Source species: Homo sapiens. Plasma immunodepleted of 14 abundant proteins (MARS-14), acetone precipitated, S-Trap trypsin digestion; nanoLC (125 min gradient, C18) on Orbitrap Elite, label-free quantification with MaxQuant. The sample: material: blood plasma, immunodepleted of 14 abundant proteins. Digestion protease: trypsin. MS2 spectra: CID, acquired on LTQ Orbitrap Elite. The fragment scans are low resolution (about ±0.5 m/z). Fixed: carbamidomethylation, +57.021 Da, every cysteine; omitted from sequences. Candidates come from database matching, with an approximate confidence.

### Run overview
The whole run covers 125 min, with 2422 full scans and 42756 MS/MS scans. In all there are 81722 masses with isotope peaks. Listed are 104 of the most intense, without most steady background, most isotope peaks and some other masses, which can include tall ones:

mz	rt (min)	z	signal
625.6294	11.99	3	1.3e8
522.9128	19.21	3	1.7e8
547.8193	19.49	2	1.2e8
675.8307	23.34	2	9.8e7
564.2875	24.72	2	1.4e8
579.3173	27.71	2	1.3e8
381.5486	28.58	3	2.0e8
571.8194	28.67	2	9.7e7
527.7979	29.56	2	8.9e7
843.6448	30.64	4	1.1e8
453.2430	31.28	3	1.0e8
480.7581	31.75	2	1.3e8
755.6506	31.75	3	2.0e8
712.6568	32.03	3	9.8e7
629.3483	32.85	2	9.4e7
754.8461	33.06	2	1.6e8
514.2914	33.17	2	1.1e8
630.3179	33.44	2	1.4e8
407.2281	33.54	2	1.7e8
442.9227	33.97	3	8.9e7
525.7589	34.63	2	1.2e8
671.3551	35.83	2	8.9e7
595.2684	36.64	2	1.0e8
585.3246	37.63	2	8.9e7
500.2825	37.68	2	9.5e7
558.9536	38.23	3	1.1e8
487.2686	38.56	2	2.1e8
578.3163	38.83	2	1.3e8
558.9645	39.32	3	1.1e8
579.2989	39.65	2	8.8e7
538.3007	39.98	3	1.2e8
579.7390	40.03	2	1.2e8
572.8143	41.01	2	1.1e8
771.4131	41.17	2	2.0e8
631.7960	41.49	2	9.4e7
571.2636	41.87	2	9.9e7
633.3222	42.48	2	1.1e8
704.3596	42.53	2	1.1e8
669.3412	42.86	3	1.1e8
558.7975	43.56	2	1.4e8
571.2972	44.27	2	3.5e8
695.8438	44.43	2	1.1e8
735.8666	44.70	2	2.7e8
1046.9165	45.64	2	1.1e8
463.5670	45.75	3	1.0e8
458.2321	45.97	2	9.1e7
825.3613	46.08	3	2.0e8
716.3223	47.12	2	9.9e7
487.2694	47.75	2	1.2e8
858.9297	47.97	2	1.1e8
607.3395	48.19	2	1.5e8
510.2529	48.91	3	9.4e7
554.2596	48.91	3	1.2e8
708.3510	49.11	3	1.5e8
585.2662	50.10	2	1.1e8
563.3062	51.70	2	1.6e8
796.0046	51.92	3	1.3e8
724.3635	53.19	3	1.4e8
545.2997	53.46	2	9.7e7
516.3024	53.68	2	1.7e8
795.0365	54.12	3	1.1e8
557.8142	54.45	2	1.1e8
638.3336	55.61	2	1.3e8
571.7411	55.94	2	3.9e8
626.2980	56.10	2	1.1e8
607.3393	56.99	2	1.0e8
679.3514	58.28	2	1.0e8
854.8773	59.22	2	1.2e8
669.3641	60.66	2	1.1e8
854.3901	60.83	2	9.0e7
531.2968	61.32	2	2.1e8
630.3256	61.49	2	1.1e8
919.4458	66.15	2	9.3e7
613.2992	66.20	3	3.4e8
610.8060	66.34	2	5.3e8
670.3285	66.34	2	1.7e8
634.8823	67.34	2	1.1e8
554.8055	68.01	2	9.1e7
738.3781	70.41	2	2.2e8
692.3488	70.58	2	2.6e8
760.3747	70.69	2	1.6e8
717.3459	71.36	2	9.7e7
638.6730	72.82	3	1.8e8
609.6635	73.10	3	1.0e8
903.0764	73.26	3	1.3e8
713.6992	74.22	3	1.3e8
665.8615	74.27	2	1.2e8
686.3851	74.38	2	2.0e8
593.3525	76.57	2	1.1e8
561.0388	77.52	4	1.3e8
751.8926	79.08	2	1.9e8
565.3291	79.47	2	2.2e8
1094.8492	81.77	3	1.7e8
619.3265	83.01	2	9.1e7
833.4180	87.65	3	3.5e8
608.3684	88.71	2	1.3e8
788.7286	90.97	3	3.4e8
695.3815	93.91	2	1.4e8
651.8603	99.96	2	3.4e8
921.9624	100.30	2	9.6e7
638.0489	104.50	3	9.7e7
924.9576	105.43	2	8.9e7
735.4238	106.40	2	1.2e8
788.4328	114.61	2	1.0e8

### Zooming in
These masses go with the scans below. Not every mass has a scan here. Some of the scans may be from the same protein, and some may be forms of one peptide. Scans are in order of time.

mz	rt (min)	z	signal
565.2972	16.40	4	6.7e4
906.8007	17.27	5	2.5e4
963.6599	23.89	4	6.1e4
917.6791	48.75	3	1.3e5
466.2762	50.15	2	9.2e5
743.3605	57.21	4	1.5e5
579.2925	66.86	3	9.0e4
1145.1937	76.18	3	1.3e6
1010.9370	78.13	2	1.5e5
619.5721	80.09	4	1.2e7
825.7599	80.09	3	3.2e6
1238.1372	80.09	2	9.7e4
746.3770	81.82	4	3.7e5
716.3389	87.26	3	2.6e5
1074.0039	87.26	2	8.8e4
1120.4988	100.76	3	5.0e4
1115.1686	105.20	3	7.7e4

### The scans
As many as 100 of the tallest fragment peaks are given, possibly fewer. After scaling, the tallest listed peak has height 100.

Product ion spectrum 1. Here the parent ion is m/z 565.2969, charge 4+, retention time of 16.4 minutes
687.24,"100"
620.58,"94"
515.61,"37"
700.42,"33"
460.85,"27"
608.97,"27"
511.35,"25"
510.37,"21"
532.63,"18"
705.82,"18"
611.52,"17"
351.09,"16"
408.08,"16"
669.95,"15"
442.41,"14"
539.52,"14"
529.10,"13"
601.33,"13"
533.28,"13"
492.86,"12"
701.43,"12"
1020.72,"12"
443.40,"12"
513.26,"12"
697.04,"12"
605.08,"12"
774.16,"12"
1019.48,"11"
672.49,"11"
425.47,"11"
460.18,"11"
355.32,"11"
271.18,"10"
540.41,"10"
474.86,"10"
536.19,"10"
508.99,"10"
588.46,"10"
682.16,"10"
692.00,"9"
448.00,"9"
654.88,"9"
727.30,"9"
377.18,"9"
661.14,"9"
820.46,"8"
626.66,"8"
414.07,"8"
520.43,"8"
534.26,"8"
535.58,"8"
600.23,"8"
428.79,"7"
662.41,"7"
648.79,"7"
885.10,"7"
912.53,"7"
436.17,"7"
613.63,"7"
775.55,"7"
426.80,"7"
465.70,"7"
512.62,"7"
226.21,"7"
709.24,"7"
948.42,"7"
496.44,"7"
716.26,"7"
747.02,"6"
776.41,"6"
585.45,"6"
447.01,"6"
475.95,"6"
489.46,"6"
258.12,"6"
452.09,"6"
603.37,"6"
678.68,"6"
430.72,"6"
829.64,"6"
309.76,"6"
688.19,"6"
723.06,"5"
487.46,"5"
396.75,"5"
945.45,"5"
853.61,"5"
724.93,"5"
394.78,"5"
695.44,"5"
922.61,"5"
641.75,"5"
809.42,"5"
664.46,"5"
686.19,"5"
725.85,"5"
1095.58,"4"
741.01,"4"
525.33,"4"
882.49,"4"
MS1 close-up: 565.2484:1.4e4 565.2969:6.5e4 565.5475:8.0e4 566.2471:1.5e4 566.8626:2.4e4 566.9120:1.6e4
Candidate sequences:
#1 AQHVFQ[Deamidated]HAVPQEGKPITNQK - moderate, 65%
#2 AQ[Deamidated]HVFQHAVPQEGKPITNQK - very weak, 15%
#3 other - very weak, 20%
Positional isomers that this scan does not fully resolve.
Source protein: Bleomycin hydrolase (BLMH, Q13867)
Fragments explained for the leading candidate:
687.24 → b(12)^2+ or y(18)^3+
620.58 → y(11)^2+
700.42 → y(6)
460.85 → b(8)^2+
705.82 → y(13)^2+
669.95 → y(12)^2+
701.43 → y(6) isotope
774.16 → y(14)^2+
1019.48 → b(9)
425.47 → b(7)^2+
885.10 → b(16)^2+
436.17 → b(4)
603.37 → y(5)

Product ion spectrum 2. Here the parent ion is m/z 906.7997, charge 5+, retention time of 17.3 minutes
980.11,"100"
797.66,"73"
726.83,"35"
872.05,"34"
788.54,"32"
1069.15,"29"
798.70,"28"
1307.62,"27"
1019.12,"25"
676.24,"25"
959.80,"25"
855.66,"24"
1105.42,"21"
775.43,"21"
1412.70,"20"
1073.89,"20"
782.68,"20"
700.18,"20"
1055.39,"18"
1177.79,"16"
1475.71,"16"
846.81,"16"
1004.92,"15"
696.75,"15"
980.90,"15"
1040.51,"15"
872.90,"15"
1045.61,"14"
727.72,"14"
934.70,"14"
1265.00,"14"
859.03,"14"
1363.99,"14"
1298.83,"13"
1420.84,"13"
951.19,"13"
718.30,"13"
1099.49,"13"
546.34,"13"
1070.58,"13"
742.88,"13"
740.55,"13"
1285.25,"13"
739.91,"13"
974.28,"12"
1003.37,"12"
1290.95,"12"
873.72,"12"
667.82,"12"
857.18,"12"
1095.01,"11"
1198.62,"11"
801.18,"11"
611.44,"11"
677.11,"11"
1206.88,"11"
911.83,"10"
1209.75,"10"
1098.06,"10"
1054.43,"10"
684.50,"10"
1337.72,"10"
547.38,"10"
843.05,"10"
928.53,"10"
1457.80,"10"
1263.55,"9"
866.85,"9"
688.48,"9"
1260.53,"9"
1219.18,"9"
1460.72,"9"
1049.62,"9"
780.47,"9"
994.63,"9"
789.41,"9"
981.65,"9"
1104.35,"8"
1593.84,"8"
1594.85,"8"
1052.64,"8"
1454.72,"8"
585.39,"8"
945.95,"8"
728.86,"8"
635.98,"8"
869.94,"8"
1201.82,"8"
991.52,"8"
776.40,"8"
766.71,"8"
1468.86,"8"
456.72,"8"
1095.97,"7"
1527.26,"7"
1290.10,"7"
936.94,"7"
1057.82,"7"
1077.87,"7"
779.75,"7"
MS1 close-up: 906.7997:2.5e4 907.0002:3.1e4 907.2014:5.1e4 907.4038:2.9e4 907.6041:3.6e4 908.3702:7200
Candidate sequences:
#1 HSQGLRDQGNQEQDPNISNGEEEEEKEPGEVGTHNDNQER - very strong, 99%
Source protein: SPARC-like protein 1 (SPARCL1, Q14515)
Peaks accounted for:
980.11 → y(26)^3+
797.66 → b(14)^2+
726.83 → y(13)^2+
872.05 → y(23)^3+
788.54 → b(14)-H2O^2+
775.43 → y(6)
1420.84 → y(25)^2+
546.34 → y(4)
1070.58 → y(9)
739.91 → b(13)^2+
611.44 → b(11)^2+
1263.55 → y(22)^2+
1593.84 → b(14)
1594.85 → b(14) isotope
456.72 → y(7)^2+

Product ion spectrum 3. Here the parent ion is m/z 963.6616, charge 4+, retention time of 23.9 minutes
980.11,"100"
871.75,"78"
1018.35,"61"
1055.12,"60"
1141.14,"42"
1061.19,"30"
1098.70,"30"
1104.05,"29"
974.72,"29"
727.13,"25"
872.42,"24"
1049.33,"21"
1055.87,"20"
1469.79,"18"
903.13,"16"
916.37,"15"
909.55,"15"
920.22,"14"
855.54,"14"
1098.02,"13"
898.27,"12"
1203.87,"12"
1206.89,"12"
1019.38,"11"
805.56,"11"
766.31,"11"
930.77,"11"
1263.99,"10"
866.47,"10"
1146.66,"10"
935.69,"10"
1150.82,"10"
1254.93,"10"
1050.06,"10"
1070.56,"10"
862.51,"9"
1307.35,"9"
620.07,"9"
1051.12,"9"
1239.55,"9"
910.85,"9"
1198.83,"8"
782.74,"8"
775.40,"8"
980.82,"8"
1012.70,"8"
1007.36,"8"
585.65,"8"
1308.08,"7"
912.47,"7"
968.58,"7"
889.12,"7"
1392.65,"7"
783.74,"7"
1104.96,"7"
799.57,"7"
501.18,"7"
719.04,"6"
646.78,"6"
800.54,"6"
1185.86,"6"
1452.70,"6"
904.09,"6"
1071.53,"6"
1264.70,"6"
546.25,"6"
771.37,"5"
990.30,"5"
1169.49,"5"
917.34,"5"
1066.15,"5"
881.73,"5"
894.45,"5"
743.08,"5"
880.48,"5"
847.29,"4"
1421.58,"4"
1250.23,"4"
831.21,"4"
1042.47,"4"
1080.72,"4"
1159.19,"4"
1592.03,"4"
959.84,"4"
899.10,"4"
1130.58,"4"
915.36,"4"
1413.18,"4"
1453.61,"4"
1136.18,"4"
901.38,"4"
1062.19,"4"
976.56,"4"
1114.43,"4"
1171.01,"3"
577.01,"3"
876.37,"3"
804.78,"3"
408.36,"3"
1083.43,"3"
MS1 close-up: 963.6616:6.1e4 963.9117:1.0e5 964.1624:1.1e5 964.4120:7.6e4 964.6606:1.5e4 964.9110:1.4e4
Compared with scan 2, the neutral mass is about 678.34 Da lighter. Recurring here: scan 2's y(4), y(6), y(9), y(13)^2+, y(22)^2+, y(23)^3+ and y(26)^3+. Moved by the same mass: that scan's b(14) to 915.36 (b(8) here).
Candidate sequences:
#1 DQGNQEQDPNISNGEEEEEKEPGEVGTHNDNQER - very strong, 99%
Source protein: SPARC-like protein 1 (SPARCL1, Q14515)
Peaks accounted for:
980.11 → y(26)^3+
871.75 → y(23)^3+
1018.35 → y(27)^3+
1141.14 → b(31)^3+
1061.19 → y(28)^3+
1104.05 → y(29)^3+
727.13 → y(13)^2+
1049.33 → y(18)^2+
909.55 → y(24)^3+
920.22 → y(16)^2+
855.54 → y(15)^2+
898.27 → b(8)-NH3
1203.87 → y(32)^3+
1206.89 → y(21)^2+
1263.99 → y(22)^2+
1146.66 → y(30)^3+
1070.56 → y(9)
1307.35 → y(23)^2+
1239.55 → b(11)
775.40 → y(6)
1007.36 → b(18)^2+
912.47 → y(7)
1452.70 → y(13)
1071.53 → y(9) isotope
546.25 → y(4)
1169.49 → y(10)
894.45 → y(7)-H2O
899.10 → b(8)-NH3 isotope
915.36 → b(8)
1453.61 → y(13) isotope
1136.18 → b(20)^2+

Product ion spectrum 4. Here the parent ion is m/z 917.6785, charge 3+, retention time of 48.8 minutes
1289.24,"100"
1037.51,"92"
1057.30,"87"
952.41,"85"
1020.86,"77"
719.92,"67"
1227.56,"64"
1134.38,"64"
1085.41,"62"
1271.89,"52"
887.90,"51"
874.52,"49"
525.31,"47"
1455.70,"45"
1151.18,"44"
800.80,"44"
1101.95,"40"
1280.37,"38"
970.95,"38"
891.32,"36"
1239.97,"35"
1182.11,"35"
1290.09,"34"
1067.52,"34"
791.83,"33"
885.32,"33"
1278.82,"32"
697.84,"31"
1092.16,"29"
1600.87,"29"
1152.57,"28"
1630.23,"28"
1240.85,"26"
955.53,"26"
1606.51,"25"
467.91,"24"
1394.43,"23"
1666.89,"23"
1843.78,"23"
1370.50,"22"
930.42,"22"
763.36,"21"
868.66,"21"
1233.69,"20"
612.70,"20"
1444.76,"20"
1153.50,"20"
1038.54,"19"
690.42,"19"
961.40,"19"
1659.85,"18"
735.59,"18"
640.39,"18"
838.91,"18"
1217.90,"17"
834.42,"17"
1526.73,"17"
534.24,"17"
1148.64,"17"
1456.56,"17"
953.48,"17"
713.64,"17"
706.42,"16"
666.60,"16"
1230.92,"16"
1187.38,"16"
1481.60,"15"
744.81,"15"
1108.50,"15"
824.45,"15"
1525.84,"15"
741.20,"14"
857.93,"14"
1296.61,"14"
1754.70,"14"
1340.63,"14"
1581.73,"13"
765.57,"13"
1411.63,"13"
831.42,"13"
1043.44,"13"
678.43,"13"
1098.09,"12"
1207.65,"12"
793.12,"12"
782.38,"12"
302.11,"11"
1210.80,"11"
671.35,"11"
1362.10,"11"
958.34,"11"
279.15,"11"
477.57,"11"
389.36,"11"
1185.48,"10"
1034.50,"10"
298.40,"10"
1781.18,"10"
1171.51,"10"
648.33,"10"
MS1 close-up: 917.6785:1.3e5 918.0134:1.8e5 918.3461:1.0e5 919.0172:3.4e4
Candidate sequences:
#1 [Formyl]-HLVCNGDQDCLDGSDEDDCEDVR - moderate, 80%
#2 other - very weak, 20%
Source protein: Complement component C8 alpha chain (C8A, P07357), if the peptide is right
Peaks accounted for:
1289.24 → b(22)^2+
1037.51 → y(8)
952.41 → b(8)
1227.56 → b(10)
1455.70 → b(12)
800.80 → b(14)^2+
970.95 → b(17)-H2O^2+
1182.11 → b(20)^2+
1067.52 → b(9)
1152.57 → y(9)
955.53 → y(16)-H2O^2+
1843.78 → b(16)
1153.50 → y(9) isotope
1038.54 → y(8) isotope
1456.56 → b(12) isotope
953.48 → b(8) isotope
706.42 → y(12)^2+
1187.38 → y(20)^2+
1108.50 → b(19)-H2O^2+
824.45 → b(7)
857.93 → b(15)^2+
1296.61 → y(11)
1340.63 → b(11)
1581.73 → b(14)-H2O
1411.63 → y(12)
678.43 → y(5)
279.15 → b(2)
389.36 → y(3)

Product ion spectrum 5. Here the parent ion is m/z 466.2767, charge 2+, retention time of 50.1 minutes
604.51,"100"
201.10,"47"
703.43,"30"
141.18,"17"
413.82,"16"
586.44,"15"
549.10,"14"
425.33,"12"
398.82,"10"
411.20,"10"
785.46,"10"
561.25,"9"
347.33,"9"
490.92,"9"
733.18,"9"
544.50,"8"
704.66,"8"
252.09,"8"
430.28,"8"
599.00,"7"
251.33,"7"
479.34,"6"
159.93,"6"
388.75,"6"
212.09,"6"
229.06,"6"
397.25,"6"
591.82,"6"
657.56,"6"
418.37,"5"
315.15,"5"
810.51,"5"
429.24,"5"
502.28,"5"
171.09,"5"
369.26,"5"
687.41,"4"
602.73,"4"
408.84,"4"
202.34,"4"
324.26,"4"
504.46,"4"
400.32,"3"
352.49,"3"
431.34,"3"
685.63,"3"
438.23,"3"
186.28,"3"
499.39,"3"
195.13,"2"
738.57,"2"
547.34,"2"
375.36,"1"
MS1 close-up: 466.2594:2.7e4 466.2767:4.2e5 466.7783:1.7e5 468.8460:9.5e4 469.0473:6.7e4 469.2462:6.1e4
Candidate sequences:
#1 DLVSELKK - very strong, 99%
Source protein: Kallistatin (SERPINA4, P29622)
Peaks accounted for:
604.51 → y(5)
201.10 → a(2)
703.43 → y(6)
586.44 → y(5)-H2O
785.46 → b(7)
544.50 → b(5)
397.25 → b(4)-H2O
657.56 → b(6)
685.63 → y(6)-H2O
499.39 → y(4)-H2O

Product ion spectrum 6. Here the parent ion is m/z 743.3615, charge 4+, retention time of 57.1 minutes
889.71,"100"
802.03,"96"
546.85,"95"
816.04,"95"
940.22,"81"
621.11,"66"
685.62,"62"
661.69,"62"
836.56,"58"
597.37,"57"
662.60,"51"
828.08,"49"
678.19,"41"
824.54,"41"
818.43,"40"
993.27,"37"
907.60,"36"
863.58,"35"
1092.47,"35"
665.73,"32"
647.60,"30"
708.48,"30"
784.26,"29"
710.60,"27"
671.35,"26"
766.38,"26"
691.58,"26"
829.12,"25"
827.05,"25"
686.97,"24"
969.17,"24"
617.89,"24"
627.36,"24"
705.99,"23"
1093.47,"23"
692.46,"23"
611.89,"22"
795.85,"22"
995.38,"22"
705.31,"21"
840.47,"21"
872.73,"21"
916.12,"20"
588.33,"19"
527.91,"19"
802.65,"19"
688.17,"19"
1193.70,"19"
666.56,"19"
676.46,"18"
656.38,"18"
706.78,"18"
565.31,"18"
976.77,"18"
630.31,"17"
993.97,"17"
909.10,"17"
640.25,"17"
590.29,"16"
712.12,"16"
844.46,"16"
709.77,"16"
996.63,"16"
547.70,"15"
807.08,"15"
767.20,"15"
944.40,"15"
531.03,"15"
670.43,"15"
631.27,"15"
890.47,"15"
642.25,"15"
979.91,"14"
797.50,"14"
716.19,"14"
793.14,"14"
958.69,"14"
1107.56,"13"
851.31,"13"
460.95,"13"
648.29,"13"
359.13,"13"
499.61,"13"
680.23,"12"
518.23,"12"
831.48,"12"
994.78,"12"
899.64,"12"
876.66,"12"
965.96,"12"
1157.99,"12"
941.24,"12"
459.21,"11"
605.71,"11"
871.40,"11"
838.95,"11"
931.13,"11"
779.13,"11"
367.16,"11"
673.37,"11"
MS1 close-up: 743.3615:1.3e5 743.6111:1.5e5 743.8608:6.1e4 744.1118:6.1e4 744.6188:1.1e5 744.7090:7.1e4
Candidate sequences:
#1 EVKVEKPTADAEAYVFTPNM[Oxidation]ICAGGEK - strong, 90%
Source protein: Complement C1s subcomponent (C1S, P09871)
Peaks accounted for:
889.71 → b(16)^2+
802.03 → y(14)^2+
546.85 → y(10)^2+
816.04 → b(15)^2+
940.22 → b(17)^2+
621.11 → y(6)
597.37 → y(11)^2+
1092.47 → y(10)
766.38 → b(14)^2+
1093.47 → y(10) isotope
995.38 → y(9)
1193.70 → y(22)^2+ or y(11)

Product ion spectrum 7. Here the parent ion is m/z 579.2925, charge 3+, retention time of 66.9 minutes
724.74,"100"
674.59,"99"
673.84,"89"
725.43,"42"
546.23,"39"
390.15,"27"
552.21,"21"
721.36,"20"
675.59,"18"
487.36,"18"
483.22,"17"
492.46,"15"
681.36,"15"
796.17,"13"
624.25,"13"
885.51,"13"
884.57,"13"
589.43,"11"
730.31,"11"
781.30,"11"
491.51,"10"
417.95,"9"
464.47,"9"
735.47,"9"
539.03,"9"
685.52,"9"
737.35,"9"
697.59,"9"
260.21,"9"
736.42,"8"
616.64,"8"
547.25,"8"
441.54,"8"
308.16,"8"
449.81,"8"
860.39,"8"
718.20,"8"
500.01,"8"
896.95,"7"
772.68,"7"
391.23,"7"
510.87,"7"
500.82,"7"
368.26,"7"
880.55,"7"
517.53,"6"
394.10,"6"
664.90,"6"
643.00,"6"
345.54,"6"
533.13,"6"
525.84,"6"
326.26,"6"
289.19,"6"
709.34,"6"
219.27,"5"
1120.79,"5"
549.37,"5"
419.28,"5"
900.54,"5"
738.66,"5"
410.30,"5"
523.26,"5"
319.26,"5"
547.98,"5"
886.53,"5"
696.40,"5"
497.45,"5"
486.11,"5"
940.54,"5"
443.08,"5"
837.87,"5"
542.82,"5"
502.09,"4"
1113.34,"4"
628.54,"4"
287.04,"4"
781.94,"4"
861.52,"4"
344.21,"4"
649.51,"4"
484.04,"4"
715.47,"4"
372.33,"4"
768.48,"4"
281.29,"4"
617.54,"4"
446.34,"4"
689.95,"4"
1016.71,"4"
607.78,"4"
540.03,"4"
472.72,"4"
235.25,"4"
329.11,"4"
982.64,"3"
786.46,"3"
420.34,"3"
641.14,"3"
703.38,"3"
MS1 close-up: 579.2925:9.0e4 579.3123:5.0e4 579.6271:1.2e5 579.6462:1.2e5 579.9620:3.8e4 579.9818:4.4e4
Candidate sequences:
#1 [Formyl]-M[Oxidation]LTPEHVFIHPGWK - strong, 85%
#2 other - very weak, 15%
Source protein: Complement C1s subcomponent (C1S, P09871)
Peaks accounted for:
724.74 → y(12)^2+
673.84 → y(11)^2+ or b(11)^2+
725.43 → a(6)
390.15 → y(3) or b(3)
487.36 → y(4) or b(4)
492.46 → y(8)^2+
624.25 → y(5)
884.57 → y(7)
781.30 → y(13)^2+
491.51 → b(8)-H2O^2+
735.47 → b(6)-H2O
737.35 → y(6)
289.19 → b(2)

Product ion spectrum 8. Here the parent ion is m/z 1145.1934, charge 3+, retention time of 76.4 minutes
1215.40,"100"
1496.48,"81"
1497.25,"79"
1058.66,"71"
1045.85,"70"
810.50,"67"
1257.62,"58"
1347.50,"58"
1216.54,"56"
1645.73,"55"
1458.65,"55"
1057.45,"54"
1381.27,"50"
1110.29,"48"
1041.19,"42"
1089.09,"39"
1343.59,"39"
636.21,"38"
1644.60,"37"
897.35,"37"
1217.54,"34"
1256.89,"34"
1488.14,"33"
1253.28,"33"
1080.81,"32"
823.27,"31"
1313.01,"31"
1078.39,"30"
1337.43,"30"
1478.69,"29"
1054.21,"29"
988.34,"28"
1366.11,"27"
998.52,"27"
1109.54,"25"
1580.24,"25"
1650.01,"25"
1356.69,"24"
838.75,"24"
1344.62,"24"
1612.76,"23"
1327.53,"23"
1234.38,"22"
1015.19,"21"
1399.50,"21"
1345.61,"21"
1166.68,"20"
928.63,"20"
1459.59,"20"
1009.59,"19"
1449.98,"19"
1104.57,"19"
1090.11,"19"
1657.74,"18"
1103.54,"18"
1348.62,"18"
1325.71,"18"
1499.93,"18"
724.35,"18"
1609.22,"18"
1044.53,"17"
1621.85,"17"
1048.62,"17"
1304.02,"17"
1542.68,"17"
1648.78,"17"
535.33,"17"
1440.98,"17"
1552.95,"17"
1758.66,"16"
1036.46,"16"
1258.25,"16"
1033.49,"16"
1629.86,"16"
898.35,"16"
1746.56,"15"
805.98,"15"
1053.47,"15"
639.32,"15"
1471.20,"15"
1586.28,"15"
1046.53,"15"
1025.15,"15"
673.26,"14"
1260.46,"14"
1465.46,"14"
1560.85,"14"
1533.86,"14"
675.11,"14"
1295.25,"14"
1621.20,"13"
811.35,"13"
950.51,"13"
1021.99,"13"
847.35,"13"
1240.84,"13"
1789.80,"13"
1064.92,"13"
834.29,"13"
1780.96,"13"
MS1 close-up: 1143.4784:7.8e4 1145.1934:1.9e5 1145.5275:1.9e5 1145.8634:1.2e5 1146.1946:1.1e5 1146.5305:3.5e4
Candidate sequences:
#1 SLLQPNKFGGTICSGDIWDQASCSSSTTCVR as its M+1 isotope - strong, 85%
#2 other - very weak, 15%
Source protein: Complement component C8 alpha chain (C8A, P07357)
Peaks accounted for:
1215.40 → y(11)
1496.48 → y(27)^2+
1045.85 → b(19)^2+
810.50 → y(7)
1216.54 → y(11) isotope
1458.65 → y(13)
1057.45 → y(9)
1089.09 → y(19)^2+
1343.59 → y(12)
636.21 → y(5)
1644.60 → y(14)
897.35 → y(8)
1256.89 → b(12)
1253.28 → y(23)^2+
1078.39 → y(29)^3+
988.34 → b(18)^2+
1109.54 → b(20)^2+
1580.24 → b(29)^2+
838.75 → b(16)^2+
1344.62 → y(12) isotope
1459.59 → y(13) isotope
1449.98 → b(27)^2+
535.33 → y(4)
1629.86 → b(30)^2+
898.35 → y(8) isotope
1560.85 → b(15)
811.35 → y(7) isotope

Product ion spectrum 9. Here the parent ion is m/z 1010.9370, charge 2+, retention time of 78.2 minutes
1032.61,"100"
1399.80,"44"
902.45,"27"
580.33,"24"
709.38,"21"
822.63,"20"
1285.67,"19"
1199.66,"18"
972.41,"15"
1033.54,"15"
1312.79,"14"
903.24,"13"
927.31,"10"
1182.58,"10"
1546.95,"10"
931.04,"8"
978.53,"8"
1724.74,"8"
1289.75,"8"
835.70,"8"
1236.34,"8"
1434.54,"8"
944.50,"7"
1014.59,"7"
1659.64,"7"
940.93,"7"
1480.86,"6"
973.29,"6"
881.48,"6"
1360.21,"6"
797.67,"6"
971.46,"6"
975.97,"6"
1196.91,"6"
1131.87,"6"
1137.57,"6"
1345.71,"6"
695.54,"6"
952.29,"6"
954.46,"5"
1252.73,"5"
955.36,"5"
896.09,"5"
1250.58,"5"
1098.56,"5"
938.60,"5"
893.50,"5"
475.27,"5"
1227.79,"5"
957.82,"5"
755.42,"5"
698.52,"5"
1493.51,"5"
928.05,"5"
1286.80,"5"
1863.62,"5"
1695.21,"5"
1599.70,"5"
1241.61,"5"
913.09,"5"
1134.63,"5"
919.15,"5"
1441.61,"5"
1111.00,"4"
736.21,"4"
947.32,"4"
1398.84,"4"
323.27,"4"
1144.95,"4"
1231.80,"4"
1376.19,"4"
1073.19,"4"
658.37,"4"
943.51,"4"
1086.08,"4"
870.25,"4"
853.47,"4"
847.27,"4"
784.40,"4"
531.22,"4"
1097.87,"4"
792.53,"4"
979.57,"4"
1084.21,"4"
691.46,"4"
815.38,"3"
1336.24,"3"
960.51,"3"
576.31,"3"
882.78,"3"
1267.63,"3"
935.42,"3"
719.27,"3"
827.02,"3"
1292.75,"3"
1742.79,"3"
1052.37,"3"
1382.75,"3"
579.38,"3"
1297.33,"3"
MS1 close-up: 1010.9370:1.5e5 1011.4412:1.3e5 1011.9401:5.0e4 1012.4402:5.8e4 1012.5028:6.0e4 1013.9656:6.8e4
Candidate sequences:
#1 CGPCFNN[Ammonia-loss]GVPILEGTSCR - moderate, 75%
#2 other - very weak, 25%
Source protein: Complement component C8 alpha chain (C8A, P07357), if the peptide is right
Peaks accounted for:
1032.61 → y(9)
1399.80 → y(13)
902.45 → y(16)^2+
580.33 → y(5)
709.38 → y(6)
822.63 → y(7)
1285.67 → y(12)
1199.66 → b(11)
972.41 → b(9)-NH3
1033.54 → y(9) isotope
1312.79 → b(12)
1182.58 → b(11)-NH3
1546.95 → y(14)
931.04 → y(17)^2+
1014.59 → y(9)-H2O
973.29 → b(9)-NH3 isotope
971.46 → b(9)-H2O
475.27 → b(4)
1286.80 → y(12) isotope
815.38 → b(7)-H2O
719.27 → b(6)-NH3
1382.75 → y(13)-NH3

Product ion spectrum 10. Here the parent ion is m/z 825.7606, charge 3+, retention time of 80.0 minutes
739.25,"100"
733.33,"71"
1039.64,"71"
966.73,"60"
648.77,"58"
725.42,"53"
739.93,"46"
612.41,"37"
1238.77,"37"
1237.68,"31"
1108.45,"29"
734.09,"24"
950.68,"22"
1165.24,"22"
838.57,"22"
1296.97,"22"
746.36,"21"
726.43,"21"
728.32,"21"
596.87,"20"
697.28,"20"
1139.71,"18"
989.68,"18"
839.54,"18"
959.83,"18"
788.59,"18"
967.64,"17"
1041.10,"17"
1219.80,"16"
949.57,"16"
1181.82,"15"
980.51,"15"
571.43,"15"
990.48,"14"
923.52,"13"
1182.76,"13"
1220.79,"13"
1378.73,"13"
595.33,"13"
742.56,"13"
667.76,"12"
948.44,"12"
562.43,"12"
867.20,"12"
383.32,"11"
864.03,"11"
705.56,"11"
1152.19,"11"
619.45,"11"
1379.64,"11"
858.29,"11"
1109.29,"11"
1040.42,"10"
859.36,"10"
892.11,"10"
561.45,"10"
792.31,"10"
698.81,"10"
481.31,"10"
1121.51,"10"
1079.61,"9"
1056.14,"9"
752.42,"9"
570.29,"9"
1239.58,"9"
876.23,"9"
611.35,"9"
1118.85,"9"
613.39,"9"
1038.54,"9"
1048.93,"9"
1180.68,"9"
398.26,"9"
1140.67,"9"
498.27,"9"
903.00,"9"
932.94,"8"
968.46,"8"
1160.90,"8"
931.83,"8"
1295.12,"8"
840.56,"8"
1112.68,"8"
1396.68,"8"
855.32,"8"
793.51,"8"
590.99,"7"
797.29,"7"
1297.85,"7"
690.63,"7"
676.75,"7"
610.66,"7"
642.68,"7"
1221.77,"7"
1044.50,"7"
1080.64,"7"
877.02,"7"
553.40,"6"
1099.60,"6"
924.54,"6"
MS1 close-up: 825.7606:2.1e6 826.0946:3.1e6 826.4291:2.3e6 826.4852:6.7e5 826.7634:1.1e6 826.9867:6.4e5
Candidate sequences:
#1 LFHTNFYDTVGTIQLINDHVK - very strong, 99%
Source protein: Kallistatin (SERPINA4, P29622)
Peaks accounted for:
739.25 → y(19)^3+
1039.64 → y(18)^2+
966.73 → y(8)
648.77 → b(11)^2+
725.42 → y(6)
612.41 → y(5)
1238.77 → b(10)
1237.68 → y(11)
1108.45 → y(19)^2+
1165.24 → b(20)^2+
838.57 → y(7)
726.43 → y(6) isotope
1139.71 → b(9)
967.64 → y(8) isotope
949.57 → y(8)-NH3
1181.82 → y(20)^2+
595.33 → y(5)-NH3 or b(5)-H2O
383.32 → y(3)
619.45 → y(11)^2+
481.31 → b(4)-H2O or y(4)-NH3
1121.51 → b(9)-H2O
1079.61 → y(9)
1239.58 → b(10) isotope
876.23 → b(15)^2+
1038.54 → b(8)
1180.68 → y(10)
398.26 → b(3)
1140.67 → b(9) isotope
498.27 → y(4)
1396.68 → b(12)
590.99 → y(10)^2+
1080.64 → y(9) isotope

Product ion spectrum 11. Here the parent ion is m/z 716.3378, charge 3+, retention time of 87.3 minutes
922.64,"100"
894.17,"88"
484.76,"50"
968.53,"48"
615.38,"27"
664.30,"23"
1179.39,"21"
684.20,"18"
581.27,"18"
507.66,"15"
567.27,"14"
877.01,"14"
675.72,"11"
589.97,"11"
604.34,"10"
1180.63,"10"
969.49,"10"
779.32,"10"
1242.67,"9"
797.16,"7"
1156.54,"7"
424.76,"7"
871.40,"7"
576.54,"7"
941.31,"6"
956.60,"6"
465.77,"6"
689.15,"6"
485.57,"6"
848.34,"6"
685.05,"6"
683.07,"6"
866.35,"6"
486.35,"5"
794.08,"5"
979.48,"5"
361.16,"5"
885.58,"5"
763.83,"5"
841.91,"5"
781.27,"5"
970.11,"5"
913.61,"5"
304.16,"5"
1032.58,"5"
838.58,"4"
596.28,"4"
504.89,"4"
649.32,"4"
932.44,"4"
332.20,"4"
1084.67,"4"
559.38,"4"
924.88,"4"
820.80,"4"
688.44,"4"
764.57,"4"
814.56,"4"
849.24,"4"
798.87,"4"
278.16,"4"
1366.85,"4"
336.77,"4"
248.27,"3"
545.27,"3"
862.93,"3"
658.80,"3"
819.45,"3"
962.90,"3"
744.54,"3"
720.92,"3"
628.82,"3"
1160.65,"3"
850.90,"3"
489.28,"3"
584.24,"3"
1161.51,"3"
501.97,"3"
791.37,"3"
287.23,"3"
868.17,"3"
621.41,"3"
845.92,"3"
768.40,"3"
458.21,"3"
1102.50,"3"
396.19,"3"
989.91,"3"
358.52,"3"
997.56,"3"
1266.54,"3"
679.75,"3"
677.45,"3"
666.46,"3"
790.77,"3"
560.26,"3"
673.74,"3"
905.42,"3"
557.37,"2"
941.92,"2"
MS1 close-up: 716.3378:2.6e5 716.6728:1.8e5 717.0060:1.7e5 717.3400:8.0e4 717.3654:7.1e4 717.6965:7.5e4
Candidate sequences:
#1 [Formyl]-QFGPYCGHGFPGPLNIETK - strong, 90%
Source protein: Complement C1s subcomponent (C1S, P09871)
Peaks accounted for:
922.64 → y(17)^2+
894.17 → y(16)^2+
484.76 → y(9)^2+
968.53 → y(9)
615.38 → y(17)^3+
664.30 → y(18)^3+
1179.39 → b(10)
684.20 → y(13)^2+
581.27 → b(10)-H2O^2+
507.66 → b(9)-H2O^2+
877.01 → b(16)-H2O^2+
589.97 → b(10)^2+
604.34 → y(5)
969.49 → y(9) isotope
871.40 → y(8)
361.16 → b(3)
781.27 → b(6)
304.16 → b(2)
814.56 → y(7)
248.27 → y(2)
458.21 → b(4)

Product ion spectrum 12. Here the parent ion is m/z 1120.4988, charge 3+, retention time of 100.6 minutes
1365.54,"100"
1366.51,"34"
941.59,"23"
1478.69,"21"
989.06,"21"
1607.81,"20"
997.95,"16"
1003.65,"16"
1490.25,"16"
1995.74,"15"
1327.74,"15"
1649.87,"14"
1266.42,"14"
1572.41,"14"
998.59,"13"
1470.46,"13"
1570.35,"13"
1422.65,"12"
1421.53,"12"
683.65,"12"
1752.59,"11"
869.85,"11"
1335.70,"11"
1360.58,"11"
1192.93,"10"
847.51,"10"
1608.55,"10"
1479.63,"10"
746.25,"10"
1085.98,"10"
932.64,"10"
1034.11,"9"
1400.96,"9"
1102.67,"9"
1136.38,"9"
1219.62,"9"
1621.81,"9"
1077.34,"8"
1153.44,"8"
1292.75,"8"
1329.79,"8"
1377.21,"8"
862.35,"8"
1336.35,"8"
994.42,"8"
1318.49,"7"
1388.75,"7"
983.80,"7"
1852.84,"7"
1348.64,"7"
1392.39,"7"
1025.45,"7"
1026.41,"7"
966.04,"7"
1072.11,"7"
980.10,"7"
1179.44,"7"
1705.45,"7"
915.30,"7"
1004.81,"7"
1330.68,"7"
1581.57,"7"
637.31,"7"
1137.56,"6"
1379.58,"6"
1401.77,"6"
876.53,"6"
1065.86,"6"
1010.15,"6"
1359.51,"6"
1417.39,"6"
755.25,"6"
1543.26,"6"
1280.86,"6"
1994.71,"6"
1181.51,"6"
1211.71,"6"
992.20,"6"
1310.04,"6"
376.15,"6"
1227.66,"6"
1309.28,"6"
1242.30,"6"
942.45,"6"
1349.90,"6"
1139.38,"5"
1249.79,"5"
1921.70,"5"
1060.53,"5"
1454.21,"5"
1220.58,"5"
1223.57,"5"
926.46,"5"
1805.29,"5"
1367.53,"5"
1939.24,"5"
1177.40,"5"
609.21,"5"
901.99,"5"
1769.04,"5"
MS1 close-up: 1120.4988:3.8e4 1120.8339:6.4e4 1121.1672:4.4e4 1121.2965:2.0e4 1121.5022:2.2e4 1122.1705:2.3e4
Candidate sequences:
#1 KDDIMLDEGM[Dioxidation]LQSLMELPDQYNYGM[Oxidation]YAK - very weak, 20%
#2 KDDIM[Dioxidation]LDEGMLQSLMELPDQYNYGM[Oxidation]YAK - very weak, 15%
#3 other - moderate, 65%
Positional isomers that this scan does not fully resolve.
Source protein: Complement component C8 alpha chain (C8A, P07357), if the peptide is right
Fragments explained for the leading candidate:
1365.54 → y(11)
1366.51 → y(11) isotope
941.59 → b(16)^2+
1478.69 → y(12)
989.06 → b(17)-H2O^2+
997.95 → b(17)^2+
1490.25 → b(25)^2+
1422.65 → b(12) isotope
1421.53 → b(12)
683.65 → y(11)^2+
1752.59 → b(15)
869.85 → y(14)^2+
1479.63 → y(12) isotope
1034.11 → y(17)^2+
1136.38 → y(9)-NH3
1621.81 → b(14)
1153.44 → y(9)
862.35 → y(7)
1025.45 → y(8)
1137.56 → y(9)-NH3 isotope
1994.71 → b(17)
1249.79 → b(21)^2+
926.46 → y(15)^2+

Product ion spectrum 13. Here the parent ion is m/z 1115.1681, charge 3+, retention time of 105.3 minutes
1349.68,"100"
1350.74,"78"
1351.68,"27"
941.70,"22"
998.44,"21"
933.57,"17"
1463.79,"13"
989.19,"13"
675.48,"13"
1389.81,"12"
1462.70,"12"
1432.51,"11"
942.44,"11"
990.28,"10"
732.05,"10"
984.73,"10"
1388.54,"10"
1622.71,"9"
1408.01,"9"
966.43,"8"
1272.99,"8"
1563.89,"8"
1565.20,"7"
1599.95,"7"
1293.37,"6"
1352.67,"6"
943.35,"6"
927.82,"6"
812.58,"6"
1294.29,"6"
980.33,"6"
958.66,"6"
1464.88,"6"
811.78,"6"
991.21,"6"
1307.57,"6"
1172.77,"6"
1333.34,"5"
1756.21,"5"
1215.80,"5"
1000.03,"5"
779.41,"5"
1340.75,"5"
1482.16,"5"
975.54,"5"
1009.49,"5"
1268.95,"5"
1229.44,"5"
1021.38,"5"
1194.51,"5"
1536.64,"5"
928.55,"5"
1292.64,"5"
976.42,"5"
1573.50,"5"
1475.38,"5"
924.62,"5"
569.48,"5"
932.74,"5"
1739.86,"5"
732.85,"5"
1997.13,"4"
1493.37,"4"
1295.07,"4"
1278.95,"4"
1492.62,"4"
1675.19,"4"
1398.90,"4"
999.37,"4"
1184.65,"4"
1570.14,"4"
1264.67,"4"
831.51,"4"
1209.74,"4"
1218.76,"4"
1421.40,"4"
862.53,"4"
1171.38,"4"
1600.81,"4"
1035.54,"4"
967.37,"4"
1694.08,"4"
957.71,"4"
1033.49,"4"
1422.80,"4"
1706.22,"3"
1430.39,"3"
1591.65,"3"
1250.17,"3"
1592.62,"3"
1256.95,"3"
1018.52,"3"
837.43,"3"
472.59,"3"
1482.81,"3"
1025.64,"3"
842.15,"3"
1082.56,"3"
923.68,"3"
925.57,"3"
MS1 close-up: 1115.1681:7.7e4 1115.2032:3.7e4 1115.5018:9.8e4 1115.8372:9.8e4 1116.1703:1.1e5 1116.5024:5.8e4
Candidate sequences:
#1 KDDIM[Oxidation]LDEGM[Oxidation]LQSLMELPDQYNYGMYAK - strong, 85%
#2 KDDIM[Oxidation]LDEGMLQSLM[Oxidation]ELPDQYNYGMYAK - very weak, 5%
#3 KDDIMLDEGM[Oxidation]LQSLM[Oxidation]ELPDQYNYGMYAK - very weak, 5%
Positional isomers that this scan does not fully resolve.
Source protein: Complement component C8 alpha chain (C8A, P07357)
Fragments explained for the leading candidate:
1349.68 → y(11)
1350.74 → y(11) isotope
941.70 → b(16)^2+
998.44 → b(17)^2+
1463.79 → y(12) isotope
989.19 → b(17)-H2O^2+ or b(17)-NH3^2+
675.48 → y(11)^2+
1462.70 → y(12)
732.05 → y(6) or b(6)
1388.54 → b(23)^2+
1408.01 → b(24)-NH3^2+ or b(24)-H2O^2+
1293.37 → b(11)
1294.29 → b(11) isotope
1482.16 → b(25)^2+
1573.50 → y(13)-H2O
1421.40 → b(12)
1033.49 → b(9)
1591.65 → y(13)
1592.62 → y(13) isotope
1082.56 → y(18)^2+

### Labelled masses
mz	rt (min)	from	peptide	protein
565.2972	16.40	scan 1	AQHVFQ[Deamidated]HAVPQEGKPITNQK (site uncertain)	BLMH
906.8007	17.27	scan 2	HSQGLRDQGNQEQDPNISNGEEEEEKEPGEVGTHNDNQER	SPARCL1
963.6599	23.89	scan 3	DQGNQEQDPNISNGEEEEEKEPGEVGTHNDNQER	SPARCL1
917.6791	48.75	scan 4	[Formyl]-HLVCNGDQDCLDGSDEDDCEDVR (uncertain)	C8A, if the peptide is right
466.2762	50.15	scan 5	DLVSELKK	SERPINA4
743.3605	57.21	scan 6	EVKVEKPTADAEAYVFTPNM[Oxidation]ICAGGEK	C1S
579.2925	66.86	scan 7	[Formyl]-M[Oxidation]LTPEHVFIHPGWK	C1S
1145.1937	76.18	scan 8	SLLQPNKFGGTICSGDIWDQASCSSSTTCVR as its M+1 isotope	C8A
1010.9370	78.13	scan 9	CGPCFNN[Ammonia-loss]GVPILEGTSCR (uncertain)	C8A, if the peptide is right
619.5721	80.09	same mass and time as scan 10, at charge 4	LFHTNFYDTVGTIQLINDHVK	SERPINA4
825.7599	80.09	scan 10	LFHTNFYDTVGTIQLINDHVK	SERPINA4
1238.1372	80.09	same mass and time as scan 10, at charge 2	LFHTNFYDTVGTIQLINDHVK	SERPINA4
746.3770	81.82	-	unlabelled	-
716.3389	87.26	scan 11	[Formyl]-QFGPYCGHGFPGPLNIETK	C1S
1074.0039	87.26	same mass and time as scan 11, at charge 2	[Formyl]-QFGPYCGHGFPGPLNIETK	C1S
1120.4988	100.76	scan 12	KDDIMLDEGM[Dioxidation]LQSLMELPDQYNYGM[Oxidation]YAK (only a guess)	C8A, if the peptide is right
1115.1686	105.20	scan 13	KDDIM[Oxidation]LDEGM[Oxidation]LQSLMELPDQYNYGMYAK (site uncertain)	C8A

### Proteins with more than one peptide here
- Scans 2 and 3: 2 peptides of SPARC-like protein 1 (SPARCL1, Q14515). These scans cover residues 181-220 of its 664 residues.
- Scans 5 and 10: 2 peptides of Kallistatin (SERPINA4, P29622). These scans cover residues 167-187 and 196-203 of its 427 residues.
- Scans 6, 7 and 11: 3 peptides of Complement C1s subcomponent (C1S, P09871). These scans cover residues 246-264, 502-515 and 597-623 of its 688 residues.
- Scans 8 and 13: 2 peptides of Complement component C8 alpha chain (C8A, P07357). These scans cover residues 62-92 and 305-332 of its 584 residues. Scans 4, 9 and 12 may belong here too.